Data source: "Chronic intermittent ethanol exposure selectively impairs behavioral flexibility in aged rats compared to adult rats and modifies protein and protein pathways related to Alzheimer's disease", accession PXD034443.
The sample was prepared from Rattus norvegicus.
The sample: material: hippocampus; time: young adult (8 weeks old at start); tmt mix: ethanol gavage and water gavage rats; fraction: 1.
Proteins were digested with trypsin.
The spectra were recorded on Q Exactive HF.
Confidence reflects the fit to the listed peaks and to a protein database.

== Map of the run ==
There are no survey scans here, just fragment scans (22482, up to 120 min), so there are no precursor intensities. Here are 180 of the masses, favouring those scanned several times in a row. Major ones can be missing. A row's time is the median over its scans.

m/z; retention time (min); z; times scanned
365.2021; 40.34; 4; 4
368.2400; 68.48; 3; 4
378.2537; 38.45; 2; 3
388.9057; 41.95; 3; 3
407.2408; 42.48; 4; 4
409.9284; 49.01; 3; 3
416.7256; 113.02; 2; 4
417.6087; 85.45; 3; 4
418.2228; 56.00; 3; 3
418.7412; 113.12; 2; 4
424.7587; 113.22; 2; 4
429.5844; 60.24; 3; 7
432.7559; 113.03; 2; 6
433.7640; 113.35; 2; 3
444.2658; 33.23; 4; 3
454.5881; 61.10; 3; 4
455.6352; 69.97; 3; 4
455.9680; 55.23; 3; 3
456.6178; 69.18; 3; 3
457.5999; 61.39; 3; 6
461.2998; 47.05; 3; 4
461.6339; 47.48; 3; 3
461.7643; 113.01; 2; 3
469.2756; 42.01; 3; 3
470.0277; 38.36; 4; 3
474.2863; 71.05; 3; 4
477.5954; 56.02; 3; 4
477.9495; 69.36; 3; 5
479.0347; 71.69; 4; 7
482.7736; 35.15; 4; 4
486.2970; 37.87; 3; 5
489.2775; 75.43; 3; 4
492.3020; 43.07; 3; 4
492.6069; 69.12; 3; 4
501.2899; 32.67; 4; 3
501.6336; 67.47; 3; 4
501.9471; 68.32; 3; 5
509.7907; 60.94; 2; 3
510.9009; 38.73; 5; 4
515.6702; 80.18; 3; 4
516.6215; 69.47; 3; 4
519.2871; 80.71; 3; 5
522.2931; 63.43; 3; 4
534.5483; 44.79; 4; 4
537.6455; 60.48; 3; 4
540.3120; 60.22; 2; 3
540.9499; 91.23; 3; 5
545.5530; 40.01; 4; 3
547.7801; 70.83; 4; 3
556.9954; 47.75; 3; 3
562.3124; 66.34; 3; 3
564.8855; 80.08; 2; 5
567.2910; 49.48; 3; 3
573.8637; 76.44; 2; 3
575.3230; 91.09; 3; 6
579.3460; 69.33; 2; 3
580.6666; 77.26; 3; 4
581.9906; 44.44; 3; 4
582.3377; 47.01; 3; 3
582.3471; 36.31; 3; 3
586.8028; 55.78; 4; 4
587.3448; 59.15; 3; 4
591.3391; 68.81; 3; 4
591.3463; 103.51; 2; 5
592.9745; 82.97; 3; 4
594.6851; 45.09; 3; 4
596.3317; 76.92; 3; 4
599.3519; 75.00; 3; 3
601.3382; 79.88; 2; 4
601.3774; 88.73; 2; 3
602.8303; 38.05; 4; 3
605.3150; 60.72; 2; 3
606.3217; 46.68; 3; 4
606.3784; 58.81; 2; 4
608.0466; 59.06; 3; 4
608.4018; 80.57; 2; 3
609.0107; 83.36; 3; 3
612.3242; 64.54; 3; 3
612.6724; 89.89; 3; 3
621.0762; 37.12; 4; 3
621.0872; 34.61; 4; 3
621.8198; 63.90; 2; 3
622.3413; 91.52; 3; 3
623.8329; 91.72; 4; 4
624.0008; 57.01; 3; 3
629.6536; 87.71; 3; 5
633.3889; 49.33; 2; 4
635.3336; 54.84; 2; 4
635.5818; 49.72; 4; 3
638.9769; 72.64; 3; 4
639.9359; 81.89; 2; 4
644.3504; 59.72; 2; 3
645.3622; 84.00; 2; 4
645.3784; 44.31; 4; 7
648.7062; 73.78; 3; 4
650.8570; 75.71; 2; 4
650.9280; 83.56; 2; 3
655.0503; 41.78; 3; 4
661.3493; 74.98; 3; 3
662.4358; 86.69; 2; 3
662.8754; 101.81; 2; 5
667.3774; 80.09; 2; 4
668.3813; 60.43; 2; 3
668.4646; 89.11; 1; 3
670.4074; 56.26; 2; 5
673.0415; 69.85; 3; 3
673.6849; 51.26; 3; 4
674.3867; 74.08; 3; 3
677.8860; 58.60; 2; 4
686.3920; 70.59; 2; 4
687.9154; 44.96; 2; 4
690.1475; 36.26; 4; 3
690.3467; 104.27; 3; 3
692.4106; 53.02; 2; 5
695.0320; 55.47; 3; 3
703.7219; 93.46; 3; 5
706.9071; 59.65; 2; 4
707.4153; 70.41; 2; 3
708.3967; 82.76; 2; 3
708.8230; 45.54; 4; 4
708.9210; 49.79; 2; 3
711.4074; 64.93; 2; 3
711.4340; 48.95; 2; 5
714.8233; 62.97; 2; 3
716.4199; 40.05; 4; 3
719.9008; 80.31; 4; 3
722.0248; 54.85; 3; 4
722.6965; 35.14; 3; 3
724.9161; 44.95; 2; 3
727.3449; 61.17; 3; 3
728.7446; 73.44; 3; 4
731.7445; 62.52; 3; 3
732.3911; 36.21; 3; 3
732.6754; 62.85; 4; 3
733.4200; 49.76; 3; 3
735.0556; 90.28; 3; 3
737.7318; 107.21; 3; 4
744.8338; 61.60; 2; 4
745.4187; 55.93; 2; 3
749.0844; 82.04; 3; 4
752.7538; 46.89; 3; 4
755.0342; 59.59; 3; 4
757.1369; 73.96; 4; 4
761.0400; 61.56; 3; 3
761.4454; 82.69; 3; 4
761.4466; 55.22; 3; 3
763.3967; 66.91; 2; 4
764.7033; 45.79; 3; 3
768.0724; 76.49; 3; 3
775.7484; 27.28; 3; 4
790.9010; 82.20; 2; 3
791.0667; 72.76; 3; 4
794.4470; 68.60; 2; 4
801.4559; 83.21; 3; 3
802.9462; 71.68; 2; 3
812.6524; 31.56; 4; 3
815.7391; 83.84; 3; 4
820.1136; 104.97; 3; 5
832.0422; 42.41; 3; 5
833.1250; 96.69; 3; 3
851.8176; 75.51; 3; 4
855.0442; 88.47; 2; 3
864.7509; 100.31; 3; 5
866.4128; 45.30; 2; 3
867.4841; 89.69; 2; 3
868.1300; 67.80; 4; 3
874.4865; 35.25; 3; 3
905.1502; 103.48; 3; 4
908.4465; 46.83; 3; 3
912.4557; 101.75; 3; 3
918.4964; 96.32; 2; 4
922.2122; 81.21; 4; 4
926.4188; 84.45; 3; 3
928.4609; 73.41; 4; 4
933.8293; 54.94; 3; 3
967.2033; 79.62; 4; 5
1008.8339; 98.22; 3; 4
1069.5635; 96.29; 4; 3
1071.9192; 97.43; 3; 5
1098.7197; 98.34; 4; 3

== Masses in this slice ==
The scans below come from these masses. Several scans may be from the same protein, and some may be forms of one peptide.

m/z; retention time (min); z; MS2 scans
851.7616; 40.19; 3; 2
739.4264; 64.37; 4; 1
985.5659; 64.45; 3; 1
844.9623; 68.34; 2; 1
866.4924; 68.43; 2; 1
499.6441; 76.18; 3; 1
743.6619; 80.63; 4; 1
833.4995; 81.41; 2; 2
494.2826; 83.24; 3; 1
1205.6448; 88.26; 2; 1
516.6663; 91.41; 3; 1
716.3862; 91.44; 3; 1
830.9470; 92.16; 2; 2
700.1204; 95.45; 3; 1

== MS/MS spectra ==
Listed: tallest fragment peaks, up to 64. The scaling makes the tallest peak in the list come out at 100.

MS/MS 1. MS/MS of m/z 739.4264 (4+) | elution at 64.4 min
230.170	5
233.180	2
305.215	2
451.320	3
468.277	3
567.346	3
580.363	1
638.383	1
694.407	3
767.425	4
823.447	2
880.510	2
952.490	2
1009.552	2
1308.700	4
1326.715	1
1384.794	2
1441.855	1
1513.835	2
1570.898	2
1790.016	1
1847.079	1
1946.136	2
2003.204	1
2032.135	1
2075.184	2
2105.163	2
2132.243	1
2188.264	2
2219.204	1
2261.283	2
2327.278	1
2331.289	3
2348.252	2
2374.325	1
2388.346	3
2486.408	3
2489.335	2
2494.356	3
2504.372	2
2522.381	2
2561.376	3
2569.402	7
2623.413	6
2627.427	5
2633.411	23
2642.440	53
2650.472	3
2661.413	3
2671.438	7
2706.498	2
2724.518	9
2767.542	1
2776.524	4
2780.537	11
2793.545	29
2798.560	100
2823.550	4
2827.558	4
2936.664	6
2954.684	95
Annotation: 305.215 = tag ion, 451.320 = y1, 468.277 = b1, 567.346 = b2, 580.363 = y2, 638.383 = b3, 694.407 = y3, 767.425 = b4, 823.447 = y4, 880.510 = b5, 952.490 = y5, 1009.552 = b6, 1384.794 = y6, 1441.855 = b7, 1513.835 = y7, 1570.898 = b8, 1946.136 = y8, 2003.204 = b9, 2075.184 = y9, 2132.243 = b10, 2188.264 = y10, 2261.283 = b11, 2388.346 = y12, 2504.372 = b13, 2954.684 = precursor
Suggested sequence: [TMTpro]-YVAEIEK[TMTpro]EK[TMTpro]EENEK[TMTpro]
Chance of being right: 90%

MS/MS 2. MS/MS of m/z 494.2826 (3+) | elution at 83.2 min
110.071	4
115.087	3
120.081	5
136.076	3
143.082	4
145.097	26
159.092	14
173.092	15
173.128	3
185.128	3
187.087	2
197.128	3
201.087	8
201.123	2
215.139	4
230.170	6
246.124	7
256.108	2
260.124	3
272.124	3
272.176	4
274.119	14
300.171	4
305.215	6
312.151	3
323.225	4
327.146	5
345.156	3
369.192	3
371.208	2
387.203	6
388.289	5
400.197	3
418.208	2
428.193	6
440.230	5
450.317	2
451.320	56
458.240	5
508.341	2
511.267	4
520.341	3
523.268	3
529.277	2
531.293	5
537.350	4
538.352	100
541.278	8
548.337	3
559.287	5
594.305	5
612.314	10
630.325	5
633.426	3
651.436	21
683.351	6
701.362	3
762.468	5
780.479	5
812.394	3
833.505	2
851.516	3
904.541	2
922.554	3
Annotation: 115.087 = int. AA-CO, 143.082 = int. AA, 145.097 = a2, 159.092 = immonium W, 173.092 = b2, 173.128 = int. LS-CO, 185.128 = int. LA, 201.087 = int. AE, 201.123 = int. LS, 246.124 = int. SW-CO, 256.108 = int. SW-H2O, 260.124 = b3, 272.124 = int. AAE, 272.176 = int. WL-CO, 274.119 = int. SW, 300.171 = int. WL, 305.215 = tag ion, 327.146 = int. ASW-H2O, 345.156 = int. ASW, 369.192 = int. SWL-H2O, 371.208 = int. WLA, 387.203 = int. SWL, 428.193 = b4-H2O, 451.320 = y1, 458.240 = int. ASWL, 520.341 = y2-H2O, 531.293 = a5, 538.352 = y2, 541.278 = b5-H2O, 559.287 = b5, 612.314 = b6-H2O, 630.325 = b6, 633.426 = y3-H2O, 651.436 = y3, 683.351 = b7-H2O, 701.362 = b7, 762.468 = y4-H2O, 780.479 = y4, 812.394 = b8-H2O, 833.505 = y5-H2O, 851.516 = y5, 904.541 = y6-H2O, 922.554 = y6
Suggested sequence: TASWLAAELSK[TMTpro]
Chance of being right: 99%

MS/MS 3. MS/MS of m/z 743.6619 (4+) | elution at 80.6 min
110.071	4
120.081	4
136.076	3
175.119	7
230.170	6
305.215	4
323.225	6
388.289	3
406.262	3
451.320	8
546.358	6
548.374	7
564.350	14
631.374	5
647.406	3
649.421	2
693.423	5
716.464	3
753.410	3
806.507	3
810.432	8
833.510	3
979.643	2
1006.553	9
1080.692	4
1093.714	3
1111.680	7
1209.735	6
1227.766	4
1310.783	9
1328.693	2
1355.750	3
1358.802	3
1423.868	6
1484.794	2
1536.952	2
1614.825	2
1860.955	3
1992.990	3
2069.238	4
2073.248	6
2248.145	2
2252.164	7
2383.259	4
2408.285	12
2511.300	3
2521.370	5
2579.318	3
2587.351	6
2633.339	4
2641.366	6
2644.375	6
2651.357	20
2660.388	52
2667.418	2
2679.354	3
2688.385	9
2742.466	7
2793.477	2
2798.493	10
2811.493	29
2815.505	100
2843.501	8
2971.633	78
Annotation: 120.081 = immonium F, 136.076 = immonium Y, 175.119 = y1, 305.215 = tag ion, 406.262 = a1, 564.350 = y4, 979.643 = b3, 1080.692 = b4, 1111.680 = y6, 1227.766 = b5, 1355.750 = y8, 1358.802 = b6, 1484.794 = y9, 1860.955 = b10, 1992.990 = y13, 2408.285 = b12, 2521.370 = b13, 2667.418 = b14-NH3, 2971.633 = precursor
Suggested sequence: [TMTpro]-EK[TMTpro]LTFMEEEDK[TMTpro]DLYIR
Chance of being right: 99%

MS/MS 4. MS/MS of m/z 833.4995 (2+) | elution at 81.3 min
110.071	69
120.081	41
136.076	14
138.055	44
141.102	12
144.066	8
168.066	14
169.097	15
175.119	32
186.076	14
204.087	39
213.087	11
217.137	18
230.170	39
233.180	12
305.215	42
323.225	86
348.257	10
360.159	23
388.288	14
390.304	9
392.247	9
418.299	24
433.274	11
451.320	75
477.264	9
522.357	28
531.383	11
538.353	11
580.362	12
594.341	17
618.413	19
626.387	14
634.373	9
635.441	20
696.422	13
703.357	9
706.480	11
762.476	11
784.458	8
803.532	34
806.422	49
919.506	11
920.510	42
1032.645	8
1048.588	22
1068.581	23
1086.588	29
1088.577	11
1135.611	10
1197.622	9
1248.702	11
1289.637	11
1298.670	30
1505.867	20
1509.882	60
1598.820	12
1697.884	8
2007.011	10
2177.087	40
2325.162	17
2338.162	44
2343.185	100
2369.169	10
Annotation: 305.215 = tag ion, 390.304 = a1, 418.299 = b1, 451.320 = y1, 531.383 = b2, 580.362 = y2, 618.413 = b3, 1048.588 = y6, 1135.611 = y7, 1248.702 = y8
Suggested sequence: [TMTpro]-ILSPEEIEK[TMTpro]
Chance of being right: 90%

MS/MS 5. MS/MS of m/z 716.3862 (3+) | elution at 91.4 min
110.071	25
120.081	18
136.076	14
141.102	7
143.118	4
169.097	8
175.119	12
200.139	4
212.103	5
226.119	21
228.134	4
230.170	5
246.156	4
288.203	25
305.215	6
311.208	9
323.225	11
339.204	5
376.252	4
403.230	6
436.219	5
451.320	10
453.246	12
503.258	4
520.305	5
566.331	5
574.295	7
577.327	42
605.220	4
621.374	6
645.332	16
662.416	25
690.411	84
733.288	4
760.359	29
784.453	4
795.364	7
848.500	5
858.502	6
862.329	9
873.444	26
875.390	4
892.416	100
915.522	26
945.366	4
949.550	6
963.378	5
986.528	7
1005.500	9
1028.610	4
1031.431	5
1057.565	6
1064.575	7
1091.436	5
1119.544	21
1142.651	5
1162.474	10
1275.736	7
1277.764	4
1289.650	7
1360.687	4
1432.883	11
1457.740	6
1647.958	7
Annotation: 136.076 = immonium Y, 141.102 = int. PA-CO, 169.097 = int. PA, 175.119 = y1, 200.139 = int. IN-CO, 212.103 = int. PN, 226.119 = int. PAG, 228.134 = int. IN, 288.203 = y2, 305.215 = tag ion, 339.204 = int. GIPA, 376.252 = b1, 403.230 = y3, 453.246 = int. PAGIN, 503.258 = y8²⁺, 520.305 = b3, 566.331 = int. PAGINI, 577.327 = b4, 605.220 = int. PNYDD, 645.332 = y11²⁺, 662.416 = a5, 690.411 = b5, 795.364 = y6, 858.502 = b7, 875.390 = y7-NH3, 892.416 = y7, 915.522 = b8, 1005.500 = y8, 1028.610 = b9, 1119.544 = y9, 1142.651 = b10, 1289.650 = y11, 1360.687 = y12, 1457.740 = y13
Suggested sequence: [TMTpro]-AGSGIPAGINIPNYDDLR
Chance of being right: 99%

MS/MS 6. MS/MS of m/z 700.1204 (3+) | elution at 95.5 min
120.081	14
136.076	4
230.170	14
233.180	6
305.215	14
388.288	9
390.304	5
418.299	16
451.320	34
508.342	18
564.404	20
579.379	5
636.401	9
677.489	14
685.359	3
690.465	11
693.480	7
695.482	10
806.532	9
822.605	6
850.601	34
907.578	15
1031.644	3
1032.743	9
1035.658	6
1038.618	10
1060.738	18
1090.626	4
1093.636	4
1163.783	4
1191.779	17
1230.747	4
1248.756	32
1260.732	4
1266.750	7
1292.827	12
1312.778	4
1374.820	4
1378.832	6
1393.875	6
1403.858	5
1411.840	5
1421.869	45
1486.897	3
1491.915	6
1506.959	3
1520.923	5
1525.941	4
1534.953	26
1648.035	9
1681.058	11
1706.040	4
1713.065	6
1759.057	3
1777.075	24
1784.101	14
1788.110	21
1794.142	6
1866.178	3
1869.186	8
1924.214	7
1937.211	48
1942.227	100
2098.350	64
Annotation: 305.215 = tag ion, 390.304 = a1, 418.299 = b1, 451.320 = y1, 564.404 = y2, 677.489 = y3, 685.359 = int. PLMTEL, 806.532 = y4, 822.605 = a2, 850.601 = b2, 907.578 = y5, 1032.743 = a4, 1038.618 = y6, 1060.738 = b4, 1163.783 = a5, 1191.779 = b5, 1230.747 = y8-H2O, 1248.756 = y8, 1292.827 = b6, 1393.875 = a7, 1403.858 = b7-H2O, 1421.869 = b7, 1506.959 = a8, 1534.953 = b8, 1648.035 = b9, 1681.058 = y9, 2098.350 = precursor
Suggested sequence: [TMTpro]-LK[TMTpro]PLMTELLK[TMTpro]
Chance of being right: 99%

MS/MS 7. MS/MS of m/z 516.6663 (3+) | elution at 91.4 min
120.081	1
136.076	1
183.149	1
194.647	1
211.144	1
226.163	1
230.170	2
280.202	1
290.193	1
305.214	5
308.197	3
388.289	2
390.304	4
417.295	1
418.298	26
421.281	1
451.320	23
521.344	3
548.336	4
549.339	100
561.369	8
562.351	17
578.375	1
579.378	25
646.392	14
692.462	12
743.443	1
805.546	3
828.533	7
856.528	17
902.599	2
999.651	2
Annotation: 183.149 = int. PL-CO, 211.144 = int. PL, 226.163 = y1²⁺, 290.193 = y2²⁺, 305.214 = tag ion, 308.197 = int. PPL, 390.304 = a1, 418.298 = b1, 421.281 = int. PPLI, 451.320 = y1, 521.344 = a2, 549.339 = b2, 561.369 = y2-H2O, 562.351 = y2-NH3, 579.378 = y2, 646.392 = b3, 692.462 = y3, 743.443 = b4, 805.546 = y4, 828.533 = a5, 856.528 = b5, 902.599 = y5, 999.651 = y6
Suggested sequence: [TMTpro]-LMPPLIQK[TMTpro]
Chance of being right: 99%

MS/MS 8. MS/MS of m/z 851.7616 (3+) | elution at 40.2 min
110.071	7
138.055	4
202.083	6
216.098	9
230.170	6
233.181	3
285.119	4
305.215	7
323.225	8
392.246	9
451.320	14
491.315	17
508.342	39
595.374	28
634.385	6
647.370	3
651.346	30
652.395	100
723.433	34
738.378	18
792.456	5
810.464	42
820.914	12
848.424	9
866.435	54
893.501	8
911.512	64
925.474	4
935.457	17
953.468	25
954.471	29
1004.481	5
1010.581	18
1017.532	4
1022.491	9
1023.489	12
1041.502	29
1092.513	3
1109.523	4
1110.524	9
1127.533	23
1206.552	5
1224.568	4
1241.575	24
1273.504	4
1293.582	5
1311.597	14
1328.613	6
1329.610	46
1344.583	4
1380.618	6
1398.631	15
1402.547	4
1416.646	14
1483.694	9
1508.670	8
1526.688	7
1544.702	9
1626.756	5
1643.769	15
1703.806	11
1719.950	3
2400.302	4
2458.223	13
Annotation: 202.083 = int. SN, 216.098 = int. SQ, 305.215 = tag ion, 392.246 = b1, 451.320 = y1, 491.315 = b2, 508.342 = y2, 595.374 = y3, 634.385 = y4-H2O, 651.346 = b3, 652.395 = y4, 723.433 = y5, 738.378 = b4, 792.456 = y6-H2O, 810.464 = y6, 848.424 = b5-H2O, 866.435 = b5, 893.501 = y7-H2O, 911.512 = y7, 925.474 = a6, 935.457 = b6-H2O, 953.468 = b6, 954.471 = b6 isotope, 1010.581 = y8, 1022.491 = b7-H2O, 1109.523 = b8-H2O, 1127.533 = b8, 1241.575 = b9, 1328.613 = b10
Suggested sequence: [TMTpro]-SVC[Carbamidomethyl]SQSSSNSSQVTSAGSGK[TMTpro]
Chance of being right: 99%

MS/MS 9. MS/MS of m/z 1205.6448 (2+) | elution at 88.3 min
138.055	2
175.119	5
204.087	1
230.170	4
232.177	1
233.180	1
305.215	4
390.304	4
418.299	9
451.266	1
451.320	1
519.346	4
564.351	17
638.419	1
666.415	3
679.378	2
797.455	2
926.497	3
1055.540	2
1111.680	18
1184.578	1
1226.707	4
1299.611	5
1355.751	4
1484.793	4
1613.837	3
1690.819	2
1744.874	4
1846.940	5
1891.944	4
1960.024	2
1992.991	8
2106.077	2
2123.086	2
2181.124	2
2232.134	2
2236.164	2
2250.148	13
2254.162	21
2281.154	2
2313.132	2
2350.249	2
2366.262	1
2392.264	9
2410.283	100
Relative to scan 3, this peptide measures about 561.34 Da lighter. Shared peaks include scan 3's y1, y4, y6, y8, y9 and y13. Moved by the same mass: that scan's b3 to 418.299 (b1 here), b4 to 519.346 (b2 here), b5 to 666.415 (b3 here), b6 to 797.455 (b4 here), b10 to 1299.611 (b8 here).
Annotation: 175.119 = y1, 305.215 = tag ion, 390.304 = a1, 418.299 = b1, 451.266 = y3, 519.346 = b2, 564.351 = y4, 638.419 = a3, 666.415 = b3, 679.378 = y5, 797.455 = b4, 926.497 = b5, 1055.540 = b6, 1111.680 = y6, 1184.578 = b7, 1226.707 = y7, 1299.611 = b8, 1355.751 = y8, 1484.793 = y9, 1613.837 = y10, 1744.874 = y11, 1846.940 = b10, 1891.944 = y12, 1960.024 = b11, 1992.991 = y13, 2106.077 = b12-NH3, 2123.086 = b12, 2236.164 = b13, 2410.283 = precursor
Suggested sequence: [TMTpro]-LTFMEEEDK[TMTpro]DLYIR
Chance of being right: 99%

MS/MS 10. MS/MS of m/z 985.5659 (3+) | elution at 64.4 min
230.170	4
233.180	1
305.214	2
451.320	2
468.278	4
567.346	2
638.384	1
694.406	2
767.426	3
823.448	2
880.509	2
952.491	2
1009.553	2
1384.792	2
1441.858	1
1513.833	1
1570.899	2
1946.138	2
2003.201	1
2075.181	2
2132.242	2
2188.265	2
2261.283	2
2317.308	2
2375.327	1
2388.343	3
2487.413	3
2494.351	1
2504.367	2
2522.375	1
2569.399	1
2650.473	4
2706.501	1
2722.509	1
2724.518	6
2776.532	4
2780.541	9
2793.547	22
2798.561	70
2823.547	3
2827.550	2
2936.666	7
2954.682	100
The same neutral mass as scan 1, in a different charge state and at about the same time. Shared peaks include that scan's y4, y5, y6, y7, y8, y9, y10 and y12.
Annotation: 305.214 = tag ion, 451.320 = y1, 468.278 = b1, 567.346 = b2, 638.384 = b3, 694.406 = y3, 767.426 = b4, 823.448 = y4, 880.509 = b5, 952.491 = y5, 1009.553 = b6, 1384.792 = y6, 1441.858 = b7, 1513.833 = y7, 1570.899 = b8, 1946.138 = y8, 2003.201 = b9, 2075.181 = y9, 2132.242 = b10, 2188.265 = y10, 2261.283 = b11, 2317.308 = y11, 2375.327 = b12, 2388.343 = y12, 2487.413 = y13, 2504.367 = b13, 2954.682 = precursor
Suggested sequence: [TMTpro]-YVAEIEK[TMTpro]EK[TMTpro]EENEK[TMTpro]
Chance of being right: 99%

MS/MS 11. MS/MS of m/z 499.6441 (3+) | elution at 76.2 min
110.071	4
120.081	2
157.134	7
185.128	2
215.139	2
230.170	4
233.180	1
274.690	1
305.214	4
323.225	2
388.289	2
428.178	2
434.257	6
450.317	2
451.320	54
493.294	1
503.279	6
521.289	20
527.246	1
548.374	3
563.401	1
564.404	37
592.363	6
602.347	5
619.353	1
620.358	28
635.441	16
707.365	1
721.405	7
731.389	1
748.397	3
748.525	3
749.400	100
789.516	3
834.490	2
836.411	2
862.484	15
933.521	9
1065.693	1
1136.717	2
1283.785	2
Annotation: 157.134 = int. LA-CO, 185.128 = int. LA, 305.214 = tag ion, 434.257 = b1, 451.320 = y1, 493.294 = a2, 503.279 = b2-H2O, 521.289 = b2, 564.404 = y2, 592.363 = a3, 602.347 = b3-H2O, 620.358 = b3, 635.441 = y3, 721.405 = a4, 731.389 = b4-H2O, 748.525 = y4, 749.400 = b4, 834.490 = a5, 862.484 = b5, 933.521 = b6
Suggested sequence: [TMTpro]-ESVELALK[TMTpro]
Chance of being right: 99%

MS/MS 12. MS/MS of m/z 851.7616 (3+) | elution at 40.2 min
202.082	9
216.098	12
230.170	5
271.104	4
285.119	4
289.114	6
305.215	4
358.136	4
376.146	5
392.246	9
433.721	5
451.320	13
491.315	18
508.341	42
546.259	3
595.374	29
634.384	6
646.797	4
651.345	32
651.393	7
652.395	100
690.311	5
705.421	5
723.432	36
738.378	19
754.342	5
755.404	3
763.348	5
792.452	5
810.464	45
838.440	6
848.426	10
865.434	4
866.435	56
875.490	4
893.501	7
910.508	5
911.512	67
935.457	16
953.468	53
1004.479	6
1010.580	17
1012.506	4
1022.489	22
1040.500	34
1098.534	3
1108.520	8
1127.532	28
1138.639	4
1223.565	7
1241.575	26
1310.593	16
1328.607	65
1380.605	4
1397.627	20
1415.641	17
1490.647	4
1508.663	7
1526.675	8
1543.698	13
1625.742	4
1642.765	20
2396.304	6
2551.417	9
The same precursor as scan 8 and at about the same time. Shared peaks include that scan's y1, y2, y3, y4, y5, y6, y7 and y8.
Annotation: 202.082 = int. SN, 216.098 = int. SQ, 271.104 = int. SSN-H2O, 289.114 = int. SSN, 305.215 = tag ion, 376.146 = int. SSSN, 392.246 = b1, 451.320 = y1, 491.315 = b2, 508.341 = y2, 595.374 = y3, 634.384 = y4-H2O, 651.345 = b3, 652.395 = y4, 705.421 = y5-H2O, 723.432 = y5, 738.378 = b4, 792.452 = y6-H2O, 810.464 = y6, 838.440 = a5, 848.426 = b5-H2O, 866.435 = b5, 893.501 = y7-H2O, 911.512 = y7, 935.457 = b6-H2O, 953.468 = b6, 1010.580 = y8, 1012.506 = a7, 1022.489 = b7-H2O, 1040.500 = b7, 1127.532 = b8, 1138.639 = y9, 1223.565 = b9-H2O, 1241.575 = b9, 1310.593 = b10-H2O, 1328.607 = b10, 1397.627 = b11-H2O, 1415.641 = b11, 1526.675 = b12-NH3, 1543.698 = b12, 1625.742 = b13-NH3, 1642.765 = b13
Suggested sequence: [TMTpro]-SVC[Carbamidomethyl]SQSSSNSSQVTSAGSGK[TMTpro]
Chance of being right: 99%

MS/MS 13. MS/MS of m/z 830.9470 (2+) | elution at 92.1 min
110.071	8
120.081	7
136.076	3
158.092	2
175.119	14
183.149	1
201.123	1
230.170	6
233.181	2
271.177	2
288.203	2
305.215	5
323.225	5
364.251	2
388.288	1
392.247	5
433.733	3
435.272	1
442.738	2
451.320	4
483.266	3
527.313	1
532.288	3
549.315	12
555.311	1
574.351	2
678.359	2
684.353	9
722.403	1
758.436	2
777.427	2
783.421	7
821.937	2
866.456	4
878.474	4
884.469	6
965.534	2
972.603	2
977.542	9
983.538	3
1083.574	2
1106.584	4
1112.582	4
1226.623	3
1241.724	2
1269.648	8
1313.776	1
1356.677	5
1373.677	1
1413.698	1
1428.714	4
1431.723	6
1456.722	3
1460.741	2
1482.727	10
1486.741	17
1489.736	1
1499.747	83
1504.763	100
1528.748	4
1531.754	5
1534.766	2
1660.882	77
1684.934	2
Annotation: 120.081 = immonium F, 136.076 = immonium Y, 158.092 = y1-NH3, 175.119 = y1, 271.177 = y2-NH3, 288.203 = y2, 305.215 = tag ion, 364.251 = a1, 392.247 = b1, 435.272 = y3, 527.313 = a2, 532.288 = y4-NH3, 549.315 = y4, 555.311 = b2, 678.359 = y5, 684.353 = b3, 777.427 = y6, 783.421 = b4, 821.937 = precursor-H2O²⁺, 866.456 = b5-H2O, 878.474 = y7, 884.469 = b5, 965.534 = b6-H2O, 977.542 = y8, 983.538 = b6, 1106.584 = y9, 1112.582 = b7, 1226.623 = b8, 1269.648 = y10, 1356.677 = b9-NH3, 1660.882 = precursor
Suggested sequence: [TMTpro]-SYEVTVENFLR
Chance of being right: 99%

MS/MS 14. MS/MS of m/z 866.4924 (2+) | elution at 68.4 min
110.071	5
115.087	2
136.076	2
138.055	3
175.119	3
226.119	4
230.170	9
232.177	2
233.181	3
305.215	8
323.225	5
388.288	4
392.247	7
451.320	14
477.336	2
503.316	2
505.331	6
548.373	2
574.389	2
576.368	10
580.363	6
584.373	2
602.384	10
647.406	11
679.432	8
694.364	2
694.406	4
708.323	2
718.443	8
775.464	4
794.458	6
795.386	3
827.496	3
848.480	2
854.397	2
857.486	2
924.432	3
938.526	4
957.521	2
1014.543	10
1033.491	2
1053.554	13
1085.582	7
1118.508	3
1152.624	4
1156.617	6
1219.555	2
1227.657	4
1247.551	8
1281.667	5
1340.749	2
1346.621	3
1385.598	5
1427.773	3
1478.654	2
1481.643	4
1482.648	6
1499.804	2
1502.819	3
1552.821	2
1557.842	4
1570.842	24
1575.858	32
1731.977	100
Annotation: 136.076 = immonium Y, 305.215 = tag ion, 392.247 = b1, 451.320 = y1, 477.336 = a2, 505.331 = b2, 548.373 = a3, 576.368 = b3, 580.363 = y2, 647.406 = b4, 679.432 = y3, 718.443 = b5, 775.464 = b6, 794.458 = y4, 857.486 = precursor-H2O²⁺, 938.526 = b7, 957.521 = y5, 1014.543 = y6, 1053.554 = b8, 1085.582 = y7, 1152.624 = b9, 1156.617 = y8, 1227.657 = y9, 1281.667 = b10, 1340.749 = y10, 1731.977 = precursor
Suggested sequence: [TMTpro]-SLAAAGYDVEK[TMTpro]
Chance of being right: 99%

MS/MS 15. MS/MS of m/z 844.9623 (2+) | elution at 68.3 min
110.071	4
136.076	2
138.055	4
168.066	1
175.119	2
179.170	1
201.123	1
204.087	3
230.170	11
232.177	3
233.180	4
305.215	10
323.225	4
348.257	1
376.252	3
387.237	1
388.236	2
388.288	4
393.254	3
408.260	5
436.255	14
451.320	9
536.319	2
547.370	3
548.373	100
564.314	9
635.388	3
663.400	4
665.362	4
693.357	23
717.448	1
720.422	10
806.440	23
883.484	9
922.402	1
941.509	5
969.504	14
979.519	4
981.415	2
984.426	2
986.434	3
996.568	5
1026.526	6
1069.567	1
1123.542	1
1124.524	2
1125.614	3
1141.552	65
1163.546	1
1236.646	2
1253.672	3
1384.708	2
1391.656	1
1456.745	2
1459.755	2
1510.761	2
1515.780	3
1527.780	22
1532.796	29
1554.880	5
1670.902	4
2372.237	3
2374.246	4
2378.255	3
Annotation: 136.076 = immonium Y, 305.215 = tag ion, 408.260 = a1, 436.255 = b1, 451.320 = y1, 536.319 = a2, 548.373 = y2, 564.314 = b2, 663.400 = y3, 665.362 = a3, 693.357 = b3, 720.422 = y4, 806.440 = b4, 883.484 = y5, 941.509 = a5, 969.504 = b5, 996.568 = y6, 1026.526 = b6, 1123.542 = b7-H2O, 1124.524 = b7-NH3, 1125.614 = y7, 1141.552 = b7, 1236.646 = y8-NH3, 1253.672 = y8
Suggested sequence: [TMTpro]-MQELYGDPK[TMTpro]
Chance of being right: 99%

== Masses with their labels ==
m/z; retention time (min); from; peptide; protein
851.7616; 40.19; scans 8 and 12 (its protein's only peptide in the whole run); [TMTpro]-SVC[Carbamidomethyl]SQSSSNSSQVTSAGSGK[TMTpro]; Cdkn2aip (rests on one peptide)
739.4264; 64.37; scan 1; [TMTpro]-YVAEIEK[TMTpro]EK[TMTpro]EENEK[TMTpro]; Psma7
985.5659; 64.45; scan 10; [TMTpro]-YVAEIEK[TMTpro]EK[TMTpro]EENEK[TMTpro]; Psma7
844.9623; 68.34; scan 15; [TMTpro]-MQELYGDPK[TMTpro]; Htatsf1
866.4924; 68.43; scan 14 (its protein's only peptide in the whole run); [TMTpro]-SLAAAGYDVEK[TMTpro]; H1-1 (rests on one peptide)
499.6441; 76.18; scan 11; [TMTpro]-ESVELALK[TMTpro]; Htatsf1
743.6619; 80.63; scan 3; [TMTpro]-EK[TMTpro]LTFMEEEDK[TMTpro]DLYIR; Dpp3
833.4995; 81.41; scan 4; [TMTpro]-ILSPEEIEK[TMTpro]; Psma7
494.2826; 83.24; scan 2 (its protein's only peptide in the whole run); TASWLAAELSK[TMTpro]; RNA helicase (Q64LD0) (rests on one peptide)
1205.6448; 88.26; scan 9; [TMTpro]-LTFMEEEDK[TMTpro]DLYIR; Dpp3
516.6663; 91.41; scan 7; [TMTpro]-LMPPLIQK[TMTpro]; Tnpo2
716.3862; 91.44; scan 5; [TMTpro]-AGSGIPAGINIPNYDDLR; Dpp3
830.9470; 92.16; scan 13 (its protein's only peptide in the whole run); [TMTpro]-SYEVTVENFLR; Pigk (rests on one peptide)
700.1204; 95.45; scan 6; [TMTpro]-LK[TMTpro]PLMTELLK[TMTpro]; Tnpo2

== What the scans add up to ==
- Scans 1, 4 and 10: 2 peptides of Proteasome subunit alpha type-7 (Psma7, P48004). These scans cover residues 225-247 of its 254 residues.
- Scans 3, 5 and 9: 3 peptides of Dipeptidyl peptidase 3 (Dpp3, O55096). These scans cover residues 382-399 and 422-437 of its 738 residues.
- Scans 6 and 7: 2 peptides of Transportin 2 (Tnpo2, D3ZER6). These scans cover residues 475-484 and 562-569 of its 913 residues.
- Scans 11 and 15: 2 peptides of 17S U2 SnRNP complex component HTATSF1 (Htatsf1, A6KSQ2). These scans cover residues 18-26 and 192-199 of its 776 residues.